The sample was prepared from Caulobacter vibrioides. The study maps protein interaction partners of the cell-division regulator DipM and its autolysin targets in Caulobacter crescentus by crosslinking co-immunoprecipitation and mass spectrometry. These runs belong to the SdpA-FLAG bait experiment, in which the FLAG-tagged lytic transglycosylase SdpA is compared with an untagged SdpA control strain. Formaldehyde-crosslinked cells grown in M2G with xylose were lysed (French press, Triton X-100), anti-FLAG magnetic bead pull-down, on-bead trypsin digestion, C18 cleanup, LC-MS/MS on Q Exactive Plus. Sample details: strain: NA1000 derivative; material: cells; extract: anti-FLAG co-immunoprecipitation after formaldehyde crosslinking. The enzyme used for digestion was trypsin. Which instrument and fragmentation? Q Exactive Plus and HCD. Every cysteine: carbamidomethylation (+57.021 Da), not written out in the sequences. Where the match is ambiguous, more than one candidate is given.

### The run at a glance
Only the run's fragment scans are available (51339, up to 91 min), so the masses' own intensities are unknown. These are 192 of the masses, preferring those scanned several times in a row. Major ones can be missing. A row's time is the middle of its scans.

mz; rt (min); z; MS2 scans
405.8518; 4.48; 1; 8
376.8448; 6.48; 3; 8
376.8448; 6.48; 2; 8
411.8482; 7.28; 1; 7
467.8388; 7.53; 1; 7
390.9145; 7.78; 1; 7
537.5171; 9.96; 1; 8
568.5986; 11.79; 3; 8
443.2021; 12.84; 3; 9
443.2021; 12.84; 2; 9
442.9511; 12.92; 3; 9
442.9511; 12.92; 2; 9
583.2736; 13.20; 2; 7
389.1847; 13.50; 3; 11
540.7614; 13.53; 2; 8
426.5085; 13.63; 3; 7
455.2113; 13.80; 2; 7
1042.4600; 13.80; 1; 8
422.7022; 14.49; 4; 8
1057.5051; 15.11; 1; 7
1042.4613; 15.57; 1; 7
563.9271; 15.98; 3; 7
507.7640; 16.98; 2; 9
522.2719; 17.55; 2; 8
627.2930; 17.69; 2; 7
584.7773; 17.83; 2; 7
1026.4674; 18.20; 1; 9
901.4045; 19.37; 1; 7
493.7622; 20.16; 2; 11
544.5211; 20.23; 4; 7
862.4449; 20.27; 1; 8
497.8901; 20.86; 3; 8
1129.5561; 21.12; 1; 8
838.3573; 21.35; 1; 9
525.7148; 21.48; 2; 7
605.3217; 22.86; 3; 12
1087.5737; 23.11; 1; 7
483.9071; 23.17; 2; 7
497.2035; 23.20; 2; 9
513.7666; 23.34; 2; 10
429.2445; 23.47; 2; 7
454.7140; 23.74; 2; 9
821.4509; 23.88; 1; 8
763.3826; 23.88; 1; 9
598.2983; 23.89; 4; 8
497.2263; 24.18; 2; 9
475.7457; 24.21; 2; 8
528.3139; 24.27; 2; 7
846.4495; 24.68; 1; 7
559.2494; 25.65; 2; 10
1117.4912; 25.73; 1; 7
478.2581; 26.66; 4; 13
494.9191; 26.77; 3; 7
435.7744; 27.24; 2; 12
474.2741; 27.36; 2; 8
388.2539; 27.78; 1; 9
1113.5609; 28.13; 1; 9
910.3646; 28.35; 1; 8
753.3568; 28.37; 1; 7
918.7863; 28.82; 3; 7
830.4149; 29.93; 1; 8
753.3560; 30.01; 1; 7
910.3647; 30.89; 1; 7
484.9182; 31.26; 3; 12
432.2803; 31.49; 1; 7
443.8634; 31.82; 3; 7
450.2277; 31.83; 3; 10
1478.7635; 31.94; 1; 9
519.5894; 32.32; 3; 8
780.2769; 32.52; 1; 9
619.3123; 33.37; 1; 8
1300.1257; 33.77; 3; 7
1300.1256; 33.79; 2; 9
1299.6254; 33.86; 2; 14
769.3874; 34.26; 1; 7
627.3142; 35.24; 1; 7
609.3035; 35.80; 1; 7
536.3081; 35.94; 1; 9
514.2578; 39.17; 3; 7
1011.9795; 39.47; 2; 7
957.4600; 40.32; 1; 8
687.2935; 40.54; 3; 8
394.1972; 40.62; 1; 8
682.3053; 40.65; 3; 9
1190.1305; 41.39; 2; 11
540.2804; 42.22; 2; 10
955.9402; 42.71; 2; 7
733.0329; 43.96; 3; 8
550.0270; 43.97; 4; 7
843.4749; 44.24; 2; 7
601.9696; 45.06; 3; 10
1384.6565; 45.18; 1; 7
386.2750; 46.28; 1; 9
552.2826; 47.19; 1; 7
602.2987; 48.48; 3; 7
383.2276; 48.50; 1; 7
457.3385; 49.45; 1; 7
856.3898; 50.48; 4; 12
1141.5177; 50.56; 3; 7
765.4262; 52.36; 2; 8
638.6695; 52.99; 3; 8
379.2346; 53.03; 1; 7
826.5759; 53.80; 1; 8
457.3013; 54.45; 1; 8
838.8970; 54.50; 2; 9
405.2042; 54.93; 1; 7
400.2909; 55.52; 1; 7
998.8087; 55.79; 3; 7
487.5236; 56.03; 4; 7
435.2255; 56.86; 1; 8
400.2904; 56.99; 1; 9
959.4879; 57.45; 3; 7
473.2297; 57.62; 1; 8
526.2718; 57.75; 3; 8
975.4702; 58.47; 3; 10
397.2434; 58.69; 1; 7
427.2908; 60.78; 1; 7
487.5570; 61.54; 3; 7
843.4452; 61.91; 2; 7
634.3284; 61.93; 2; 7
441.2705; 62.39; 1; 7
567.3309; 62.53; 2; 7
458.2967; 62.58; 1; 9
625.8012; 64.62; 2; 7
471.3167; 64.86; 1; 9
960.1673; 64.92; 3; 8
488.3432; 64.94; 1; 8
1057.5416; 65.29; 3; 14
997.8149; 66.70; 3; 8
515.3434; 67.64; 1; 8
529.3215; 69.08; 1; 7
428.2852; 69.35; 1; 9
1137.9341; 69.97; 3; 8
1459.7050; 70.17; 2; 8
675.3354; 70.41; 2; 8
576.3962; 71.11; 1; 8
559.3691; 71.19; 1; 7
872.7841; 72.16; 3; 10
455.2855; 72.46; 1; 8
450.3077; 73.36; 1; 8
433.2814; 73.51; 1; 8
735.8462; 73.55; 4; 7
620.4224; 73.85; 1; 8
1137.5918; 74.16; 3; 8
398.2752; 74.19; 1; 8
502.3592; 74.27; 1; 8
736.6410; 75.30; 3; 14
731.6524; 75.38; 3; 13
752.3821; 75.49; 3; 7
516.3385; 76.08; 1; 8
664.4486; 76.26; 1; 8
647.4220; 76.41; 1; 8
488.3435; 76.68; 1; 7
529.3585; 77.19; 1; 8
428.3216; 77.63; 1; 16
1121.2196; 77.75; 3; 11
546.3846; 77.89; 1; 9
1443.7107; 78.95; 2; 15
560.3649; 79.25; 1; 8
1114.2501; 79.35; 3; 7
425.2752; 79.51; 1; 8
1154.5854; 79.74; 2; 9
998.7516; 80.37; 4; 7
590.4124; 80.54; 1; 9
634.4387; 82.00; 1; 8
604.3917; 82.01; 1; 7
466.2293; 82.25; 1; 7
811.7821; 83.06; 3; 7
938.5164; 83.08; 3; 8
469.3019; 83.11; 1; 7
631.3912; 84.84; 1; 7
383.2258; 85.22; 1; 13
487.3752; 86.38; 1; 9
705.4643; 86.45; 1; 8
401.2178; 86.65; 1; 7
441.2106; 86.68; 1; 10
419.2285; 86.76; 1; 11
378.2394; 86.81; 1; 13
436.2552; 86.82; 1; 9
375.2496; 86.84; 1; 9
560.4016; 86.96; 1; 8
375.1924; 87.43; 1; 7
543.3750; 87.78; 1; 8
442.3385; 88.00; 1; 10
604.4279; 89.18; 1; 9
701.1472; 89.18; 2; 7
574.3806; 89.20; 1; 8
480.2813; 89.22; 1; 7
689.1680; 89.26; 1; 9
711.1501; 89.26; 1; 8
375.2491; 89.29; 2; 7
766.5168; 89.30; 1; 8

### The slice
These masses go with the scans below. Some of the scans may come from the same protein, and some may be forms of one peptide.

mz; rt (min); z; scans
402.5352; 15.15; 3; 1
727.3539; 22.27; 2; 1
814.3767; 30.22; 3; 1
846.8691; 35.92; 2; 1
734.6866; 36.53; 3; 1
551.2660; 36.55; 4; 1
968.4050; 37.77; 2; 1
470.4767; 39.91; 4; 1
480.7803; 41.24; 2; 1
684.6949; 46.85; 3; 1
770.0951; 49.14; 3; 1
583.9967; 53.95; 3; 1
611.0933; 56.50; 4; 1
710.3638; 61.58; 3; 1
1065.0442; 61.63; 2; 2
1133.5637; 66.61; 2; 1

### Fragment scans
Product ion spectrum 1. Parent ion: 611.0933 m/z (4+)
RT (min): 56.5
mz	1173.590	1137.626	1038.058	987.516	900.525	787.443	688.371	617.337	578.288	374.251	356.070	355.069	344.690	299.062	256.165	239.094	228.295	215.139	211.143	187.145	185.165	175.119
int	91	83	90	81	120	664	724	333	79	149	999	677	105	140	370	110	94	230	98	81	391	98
Candidate: GVVITDVRPLADGFTIVAQDAKR
Estimated confidence: 0.90
Protein: Outer-membrane lipoproteins carrier protein (CCNA_03820, A0A0H3CEG1)
Peaks accounted for: y1 175.12; int IT-CO 187.15; int PL 211.14; int IT 215.14; b3 256.17; y6++ 344.69; y3 374.25; y5 617.34; y6 688.37; y7 787.44; y8 900.53

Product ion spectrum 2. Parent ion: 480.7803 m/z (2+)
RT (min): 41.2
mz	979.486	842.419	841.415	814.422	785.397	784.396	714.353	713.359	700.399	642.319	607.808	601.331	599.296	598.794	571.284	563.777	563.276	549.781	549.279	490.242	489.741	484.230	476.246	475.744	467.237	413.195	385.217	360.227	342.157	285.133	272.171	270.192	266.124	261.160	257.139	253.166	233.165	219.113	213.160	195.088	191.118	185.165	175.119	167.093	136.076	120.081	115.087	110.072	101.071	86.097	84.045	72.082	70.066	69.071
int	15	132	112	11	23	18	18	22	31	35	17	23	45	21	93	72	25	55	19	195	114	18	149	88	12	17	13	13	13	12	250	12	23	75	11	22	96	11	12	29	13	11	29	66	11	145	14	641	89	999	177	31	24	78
Candidate: LFVLTDPR
Estimated confidence: 0.95
Protein: Outer-membrane lipoproteins carrier protein (CCNA_03820, A0A0H3CEG1)
Peaks accounted for: Imm-P 70.07; Imm-V 72.08; Imm-L/I 86.10; Imm-F 120.08; y1 175.12; a2 233.17; b2 261.16; y2 272.17; b3 360.23; y5 601.33; y6 700.40

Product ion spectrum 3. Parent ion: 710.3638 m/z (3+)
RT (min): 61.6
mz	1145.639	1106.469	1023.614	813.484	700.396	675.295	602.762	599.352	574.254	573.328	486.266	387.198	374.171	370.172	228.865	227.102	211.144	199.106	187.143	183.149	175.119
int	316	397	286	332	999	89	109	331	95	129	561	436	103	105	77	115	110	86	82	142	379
Candidate: PEFAETSSAADPLITLVPDR
Estimated confidence: 0.99
Protein: Cobaltochelatase subunit CobS (CCNA_03115, A0A0H3CCB1)
Peaks accounted for: y1 175.12; int PL-CO 183.15; a2 199.11; int PL 211.14; b2 227.10; y3-NH3 370.17; b3 374.17; y3 387.20; y4 486.27; b5 574.25; y5 599.35; b6 675.30; y6 700.40; y7 813.48; y9 1023.61; b11 1106.47

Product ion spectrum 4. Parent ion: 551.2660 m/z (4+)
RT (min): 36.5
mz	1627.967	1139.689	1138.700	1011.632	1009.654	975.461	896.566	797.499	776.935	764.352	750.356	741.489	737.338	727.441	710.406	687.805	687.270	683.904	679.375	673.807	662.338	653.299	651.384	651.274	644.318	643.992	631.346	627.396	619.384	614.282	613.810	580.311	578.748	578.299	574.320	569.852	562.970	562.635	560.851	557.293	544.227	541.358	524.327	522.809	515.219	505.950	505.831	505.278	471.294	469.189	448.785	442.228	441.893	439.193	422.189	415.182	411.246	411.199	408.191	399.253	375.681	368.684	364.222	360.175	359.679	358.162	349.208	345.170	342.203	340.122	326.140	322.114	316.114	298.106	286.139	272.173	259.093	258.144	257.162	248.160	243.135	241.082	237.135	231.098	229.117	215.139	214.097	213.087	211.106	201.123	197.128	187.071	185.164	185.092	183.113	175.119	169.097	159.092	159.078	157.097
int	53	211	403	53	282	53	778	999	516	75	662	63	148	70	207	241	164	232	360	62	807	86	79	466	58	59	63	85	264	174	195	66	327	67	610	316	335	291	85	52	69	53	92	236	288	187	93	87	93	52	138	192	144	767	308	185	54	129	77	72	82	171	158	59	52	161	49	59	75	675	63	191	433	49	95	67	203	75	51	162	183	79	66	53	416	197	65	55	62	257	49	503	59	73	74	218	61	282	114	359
Candidate: DSHVPDIDPAYRFDPQTTK
Estimated confidence: 0.99
Protein: Cobaltochelatase subunit CobS (CCNA_03115, A0A0H3CCB1)
Peaks accounted for: y2 248.16; b3-H2O 322.11; b6++ 326.14; b3 340.12; y3 349.21; a4 411.20; b4 439.19; y11+++ 441.89; y11+++ iso1 442.23; y5-NH3 557.29; y5 574.32; y9++ 578.30; y10++ 613.81; b6 651.27; y11++ 662.34; int PAYRFD 750.36; b7 764.35
Probably co-isolated: VGEEVEIVGIRPVQK (3+), giving b2 157.10; b3 286.14; b4 415.18; y4 471.29; y5 627.40; y7 797.50; y8 896.57; y9 1009.65; y10 1138.70

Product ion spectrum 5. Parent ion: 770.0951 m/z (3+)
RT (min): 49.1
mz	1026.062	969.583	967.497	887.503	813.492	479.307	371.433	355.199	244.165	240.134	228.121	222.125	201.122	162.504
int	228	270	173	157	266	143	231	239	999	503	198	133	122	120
Candidate: EKGPIDEVVEDKGVTILIEPK
Estimated confidence: 0.90
Protein: HesB protein family (CCNA_01934, A0A0H3C942)
Peaks accounted for: int VT 201.12; b2-H2O 240.13; y2 244.17; y3-H2O 355.20; y7 813.49; b9 967.50; y9 969.58; y19++ 1026.06

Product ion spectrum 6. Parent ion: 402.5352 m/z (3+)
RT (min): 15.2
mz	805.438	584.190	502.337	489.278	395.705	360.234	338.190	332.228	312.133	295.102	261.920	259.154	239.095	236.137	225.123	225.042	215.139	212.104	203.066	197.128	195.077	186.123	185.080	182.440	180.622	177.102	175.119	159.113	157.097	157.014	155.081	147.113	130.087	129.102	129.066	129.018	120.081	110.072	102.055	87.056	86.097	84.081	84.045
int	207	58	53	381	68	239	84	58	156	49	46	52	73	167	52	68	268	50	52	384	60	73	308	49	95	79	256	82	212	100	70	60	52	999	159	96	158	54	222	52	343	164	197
Candidate: NPGFDSVEGKR
Estimated confidence: 0.99
Protein: Cobaltochelatase subunit CobS (CCNA_03115, A0A0H3CCB1)
Peaks accounted for: Imm-E-H2O 84.05; Imm-K-NH3 84.08; a1 87.06; Imm-E 102.06; Imm-F 120.08; y1 175.12; y3++ 180.62; b2-NH3 195.08; b2 212.10; y4-H2O++ 236.14; y6++ 338.19; y3 360.23; y7++ 395.71; y4 489.28

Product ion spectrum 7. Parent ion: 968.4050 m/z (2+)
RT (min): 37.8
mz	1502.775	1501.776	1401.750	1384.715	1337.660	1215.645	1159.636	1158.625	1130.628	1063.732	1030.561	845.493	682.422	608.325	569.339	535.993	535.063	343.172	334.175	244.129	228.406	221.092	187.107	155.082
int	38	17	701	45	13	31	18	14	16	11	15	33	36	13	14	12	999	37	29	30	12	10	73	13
Candidate: no peptide assigned

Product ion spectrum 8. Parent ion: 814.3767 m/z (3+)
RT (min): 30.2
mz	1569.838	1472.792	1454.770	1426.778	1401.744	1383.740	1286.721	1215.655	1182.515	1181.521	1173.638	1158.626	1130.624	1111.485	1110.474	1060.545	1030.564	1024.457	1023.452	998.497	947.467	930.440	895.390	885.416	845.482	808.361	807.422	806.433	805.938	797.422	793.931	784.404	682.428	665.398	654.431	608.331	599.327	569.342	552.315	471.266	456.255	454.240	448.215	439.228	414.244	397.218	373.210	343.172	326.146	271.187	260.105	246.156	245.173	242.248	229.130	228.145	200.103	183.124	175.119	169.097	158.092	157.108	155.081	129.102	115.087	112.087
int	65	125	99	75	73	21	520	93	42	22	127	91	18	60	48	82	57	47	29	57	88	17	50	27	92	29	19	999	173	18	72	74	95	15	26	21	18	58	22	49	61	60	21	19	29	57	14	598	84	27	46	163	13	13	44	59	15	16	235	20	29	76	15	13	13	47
Candidate: no peptide assigned
A peptide near this m/z would explain some peaks: RADILLYGQQGPAAR (2+), giving y1 175.12; b2 228.15; y2 246.16; b3 343.17; y4 414.24; b4 456.26; y5 471.27; b5 569.34; y6 599.33; b6 682.43; y8 784.40; b7 845.48; y9 947.47; b9 1030.56; b10 1158.63; y11 1173.64; b11 1215.66; y12 1286.72; b13 1383.74; y13 1401.74; b14 1454.77; y14 1472.79

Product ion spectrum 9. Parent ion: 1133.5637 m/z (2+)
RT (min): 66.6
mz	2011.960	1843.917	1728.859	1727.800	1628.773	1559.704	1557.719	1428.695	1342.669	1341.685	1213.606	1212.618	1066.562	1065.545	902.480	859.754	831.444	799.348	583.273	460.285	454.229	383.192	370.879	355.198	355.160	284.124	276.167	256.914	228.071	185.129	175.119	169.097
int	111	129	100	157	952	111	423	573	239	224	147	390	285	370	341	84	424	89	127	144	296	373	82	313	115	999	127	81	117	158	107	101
Candidate: no confident match

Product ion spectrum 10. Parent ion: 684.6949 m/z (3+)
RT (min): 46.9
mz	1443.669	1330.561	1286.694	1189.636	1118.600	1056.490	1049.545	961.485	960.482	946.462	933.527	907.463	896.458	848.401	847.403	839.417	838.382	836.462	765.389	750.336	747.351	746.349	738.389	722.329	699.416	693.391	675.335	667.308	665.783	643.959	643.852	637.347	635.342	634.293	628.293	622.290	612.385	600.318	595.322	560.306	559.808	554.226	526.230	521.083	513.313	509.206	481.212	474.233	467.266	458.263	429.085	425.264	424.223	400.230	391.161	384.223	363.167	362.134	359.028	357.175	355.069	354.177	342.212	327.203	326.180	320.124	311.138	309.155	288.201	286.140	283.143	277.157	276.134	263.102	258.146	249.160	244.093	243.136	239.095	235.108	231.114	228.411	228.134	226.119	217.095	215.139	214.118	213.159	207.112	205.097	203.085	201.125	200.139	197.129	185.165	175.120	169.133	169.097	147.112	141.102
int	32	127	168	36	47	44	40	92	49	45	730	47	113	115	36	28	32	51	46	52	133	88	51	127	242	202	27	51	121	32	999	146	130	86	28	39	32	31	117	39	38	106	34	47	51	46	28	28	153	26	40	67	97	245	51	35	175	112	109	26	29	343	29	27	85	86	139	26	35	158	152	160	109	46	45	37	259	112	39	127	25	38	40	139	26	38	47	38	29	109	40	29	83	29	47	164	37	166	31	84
Candidate: AGDFYLVPAGQPHSVLPGAR
Estimated confidence: 0.99
Protein: Mannose-6-phosphate isomerase (CCNA_03259, A0A0H3CEF5)
Peaks accounted for: int PA-CO 141.10; int PA 169.10; int VP-CO 169.13; y1 175.12; int LV-CO 185.17; int VP 197.13; int LV 213.16; int QP 226.12; int DF-CO 235.11; b3 244.09; int YL-CO 249.16; int DF 263.10; int YL 277.16; int FY-CO 283.14; int FY 311.14; int GDF 320.12; int PAGQ 354.18; a4 363.17; b4 391.16; y4 400.23; int FYL 424.22; y9-H2O++ 458.26; y9++ 467.27; y5 513.31; a5 526.23; b5 554.23; y11++ 559.81; y11++ iso1 560.31; y12++ 595.32; y6 612.39; y13-NH3++ 635.34; y13++ 643.85; b6 667.31; y14++ 693.39; y7 699.42; y9 933.53; y11 1118.60; y12 1189.64; y13 1286.69
Probably co-isolated: DGLVNILGGCCGTTPDHIR (3+), giving b3 286.14; y2 288.20; y3 425.26; y6 738.39; y8 896.46; y9 1056.49; y12 1330.56

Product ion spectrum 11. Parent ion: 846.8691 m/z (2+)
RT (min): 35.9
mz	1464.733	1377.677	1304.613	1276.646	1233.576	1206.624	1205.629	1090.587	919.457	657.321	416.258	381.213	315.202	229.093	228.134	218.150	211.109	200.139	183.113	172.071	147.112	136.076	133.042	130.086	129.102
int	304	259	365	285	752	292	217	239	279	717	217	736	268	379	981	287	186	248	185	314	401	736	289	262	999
Candidate: NGGCAGQEYVFEYAK
Estimated confidence: 0.99
Protein: HesB protein family (CCNA_01934, A0A0H3C942)
Peaks accounted for: y1-H2O 129.10; y1-NH3 130.09; Imm-C(cam) 133.04; Imm-Y 136.08; y1 147.11; b2 172.07; y2-H2O 200.14; y2 218.15; b3 229.09; y3 381.21; y5 657.32; y7 919.46; y10 1233.58; y11 1304.61

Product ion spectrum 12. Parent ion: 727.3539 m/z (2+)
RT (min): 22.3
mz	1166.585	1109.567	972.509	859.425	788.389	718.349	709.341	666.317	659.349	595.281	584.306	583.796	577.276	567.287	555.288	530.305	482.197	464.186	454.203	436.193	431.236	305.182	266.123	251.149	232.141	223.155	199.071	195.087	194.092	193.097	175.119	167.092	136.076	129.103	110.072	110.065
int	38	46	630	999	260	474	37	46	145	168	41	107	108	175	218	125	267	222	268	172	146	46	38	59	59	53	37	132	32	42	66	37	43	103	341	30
Candidate: ESAGHLAEEVAQGR
Estimated confidence: 0.99
Protein: LasT-family rRNA methylase (CCNA_02605, A0A0H3CB27)
Peaks accounted for: Imm-H 110.07; int GH-CO 167.09; y1 175.12; int GH 195.09; b2-H2O 199.07; int HL-CO 223.16; y2 232.14; int HL 251.15; int AGH 266.12; y4 431.24; a5 454.20; b5-H2O 464.19; b5 482.20; y5 530.31; y10++ 555.29; a6 567.29; b6-H2O 577.28; y11++ 583.80; b6 595.28; y6 659.35; b7 666.32; prec-H2O++ 718.35; y7 788.39; y8 859.43; y9 972.51; y10 1109.57; y11 1166.59

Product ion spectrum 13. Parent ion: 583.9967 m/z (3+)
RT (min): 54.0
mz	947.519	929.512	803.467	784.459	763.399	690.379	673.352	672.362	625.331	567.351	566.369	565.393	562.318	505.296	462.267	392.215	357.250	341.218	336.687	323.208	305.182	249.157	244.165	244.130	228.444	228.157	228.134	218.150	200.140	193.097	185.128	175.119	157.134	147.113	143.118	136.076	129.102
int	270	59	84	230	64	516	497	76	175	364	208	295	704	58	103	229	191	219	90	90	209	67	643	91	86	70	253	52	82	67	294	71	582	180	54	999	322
Candidate: ALLDKATAYIQGLSSAK
Estimated confidence: 0.99
Protein: Outer-membrane lipoproteins carrier protein (CCNA_03820, A0A0H3CEG1)
Peaks accounted for: y1-H2O 129.10; Imm-Y 136.08; y1 147.11; a2 157.13; b2 185.13; y2-H2O 200.14; y2 218.15; int DK 244.13; y3 305.18; y7-H2O++ 336.69; y4 392.22; y5 505.30; y6 562.32; y7-H2O 672.36; y7-NH3 673.35; y7 690.38; b8 784.46; y8 803.47; b9-H2O 929.51; b9 947.52

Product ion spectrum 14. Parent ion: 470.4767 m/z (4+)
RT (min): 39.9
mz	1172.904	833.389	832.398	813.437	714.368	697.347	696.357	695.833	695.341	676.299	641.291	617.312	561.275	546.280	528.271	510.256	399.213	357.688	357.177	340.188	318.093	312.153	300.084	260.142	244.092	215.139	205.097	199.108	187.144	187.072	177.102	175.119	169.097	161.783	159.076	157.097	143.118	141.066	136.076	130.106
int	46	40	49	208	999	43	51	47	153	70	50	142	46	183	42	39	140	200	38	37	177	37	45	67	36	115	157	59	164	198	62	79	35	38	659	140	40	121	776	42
Candidate: DAFGVDSDMKVPAFSHR
Estimated confidence: 0.99
Protein: Cobaltochelatase subunit CobS (CCNA_03115, A0A0H3CCB1)
Peaks accounted for: int GV 157.10; a2 159.08; int PA 169.10; y1 175.12; int FG-CO 177.10; b2 187.07; int FG 205.10; int MK 260.14; int DSD-H2O 300.08; int DSD 318.09; y6++ 357.69; y3 399.21; y4-H2O 528.27; y4 546.28; y5 617.31; y6-H2O 696.36; y6-NH3 697.35; y6 714.37; y7 813.44

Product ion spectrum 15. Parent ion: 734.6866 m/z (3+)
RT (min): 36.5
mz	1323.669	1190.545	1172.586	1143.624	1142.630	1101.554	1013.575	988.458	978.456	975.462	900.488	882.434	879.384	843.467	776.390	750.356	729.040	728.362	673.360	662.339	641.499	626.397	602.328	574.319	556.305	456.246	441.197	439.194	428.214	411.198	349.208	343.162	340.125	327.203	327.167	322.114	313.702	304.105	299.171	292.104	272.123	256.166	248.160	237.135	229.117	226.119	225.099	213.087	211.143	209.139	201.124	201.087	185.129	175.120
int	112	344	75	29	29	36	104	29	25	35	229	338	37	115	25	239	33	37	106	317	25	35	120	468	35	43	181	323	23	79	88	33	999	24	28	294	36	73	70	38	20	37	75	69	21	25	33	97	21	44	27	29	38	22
Same neutral mass as scan 4, in a different charge state and at about the same time. Shared peaks include scan 4's b3, b4, y2, y3, y5 and y11++.
Candidate: DSHVPDIDPAYRFDPQTTK
Estimated confidence: 0.90
Protein: Cobaltochelatase subunit CobS (CCNA_03115, A0A0H3CCB1)
Peaks accounted for: int DI-CO 201.12; int HV-CO 209.14; int PD 213.09; int SH 225.10; int PQ 226.12; int DI 229.12; int HV 237.14; y2 248.16; b3-H2O 322.11; int PQT 327.17; b3 340.13; y3 349.21; a4 411.20; int PQTT 428.21; b4 439.19; int PDID 441.20; y5-H2O 556.31; y5 574.32; y11++ 662.34; int PAYRFD 750.36; y13++ 776.39; b8 879.38; y15++ 882.43; y11 1323.67
Probably co-isolated: IAAAELGGLAPTQTR (2+), giving y1 175.12; b2 185.13; b3 256.17; b4 327.20; b5 456.25; y5 602.33; y6 673.36; y8 843.47; y9 900.49; y10 1013.58

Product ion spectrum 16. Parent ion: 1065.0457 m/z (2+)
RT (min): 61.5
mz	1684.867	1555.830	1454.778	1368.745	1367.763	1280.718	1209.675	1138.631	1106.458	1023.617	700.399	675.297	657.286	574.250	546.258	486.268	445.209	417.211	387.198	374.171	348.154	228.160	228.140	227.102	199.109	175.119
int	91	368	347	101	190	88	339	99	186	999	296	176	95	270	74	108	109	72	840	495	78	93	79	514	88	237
Same neutral mass as scan 3, at another charge and at about the same time. Recurring here: scan 3's b5, b6, b11, y1, y3, y4, y6 and y9.
Candidate: PEFAETSSAADPLITLVPDR
Estimated confidence: 0.99
Protein: Cobaltochelatase subunit CobS (CCNA_03115, A0A0H3CCB1)
Peaks accounted for: y1 175.12; a2 199.11; b2 227.10; int EFA 348.15; b3 374.17; y3 387.20; a4 417.21; b4 445.21; y4 486.27; a5 546.26; b5 574.25; b6-H2O 657.29; b6 675.30; y6 700.40; y9 1023.62; b11 1106.46; y10 1138.63; y11 1209.68; y12 1280.72; y13 1367.76; y14 1454.78; y15 1555.83; y16 1684.87

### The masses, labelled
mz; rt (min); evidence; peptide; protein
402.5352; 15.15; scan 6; NPGFDSVEGKR; Cobaltochelatase subunit CobS (A0A0H3CCB1)
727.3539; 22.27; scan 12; ESAGHLAEEVAQGR; LasT-family rRNA methylase (A0A0H3CB27)
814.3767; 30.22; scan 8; unassigned; -
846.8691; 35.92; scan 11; NGGCAGQEYVFEYAK; HesB protein family (A0A0H3C942)
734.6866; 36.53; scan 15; DSHVPDIDPAYRFDPQTTK; Cobaltochelatase subunit CobS (A0A0H3CCB1)
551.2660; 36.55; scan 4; DSHVPDIDPAYRFDPQTTK; Cobaltochelatase subunit CobS (A0A0H3CCB1)
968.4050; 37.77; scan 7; unassigned; -
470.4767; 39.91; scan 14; DAFGVDSDMKVPAFSHR; Cobaltochelatase subunit CobS (A0A0H3CCB1)
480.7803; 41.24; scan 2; LFVLTDPR; Outer-membrane lipoproteins carrier protein (A0A0H3CEG1)
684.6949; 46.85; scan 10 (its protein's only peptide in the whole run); AGDFYLVPAGQPHSVLPGAR; Mannose-6-phosphate isomerase (A0A0H3CEF5) (rests on one peptide)
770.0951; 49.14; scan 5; EKGPIDEVVEDKGVTILIEPK; HesB protein family (A0A0H3C942)
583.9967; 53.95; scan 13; ALLDKATAYIQGLSSAK; Outer-membrane lipoproteins carrier protein (A0A0H3CEG1)
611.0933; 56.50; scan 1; GVVITDVRPLADGFTIVAQDAKR; Outer-membrane lipoproteins carrier protein (A0A0H3CEG1)
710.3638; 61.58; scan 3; PEFAETSSAADPLITLVPDR; Cobaltochelatase subunit CobS (A0A0H3CCB1)
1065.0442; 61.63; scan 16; PEFAETSSAADPLITLVPDR; Cobaltochelatase subunit CobS (A0A0H3CCB1)
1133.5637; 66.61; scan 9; unassigned; -

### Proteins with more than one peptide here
- Scans 1, 2 and 13: 3 peptides of Outer-membrane lipoproteins carrier protein (CCNA_03820, A0A0H3CEG1). These scans cover residues 44-60, 137-159 and 206-213 of its 219 residues.
- Scans 3, 4, 6, 14, 15 and 16: 4 peptides of Cobaltochelatase subunit CobS (CCNA_03115, A0A0H3CCB1). These scans cover residues 2-21, 27-62 and 240-250 of its 336 residues.
- Scans 5 and 11: 2 peptides of HesB protein family (CCNA_01934, A0A0H3C942). These scans cover residues 50-85 of its 133 residues.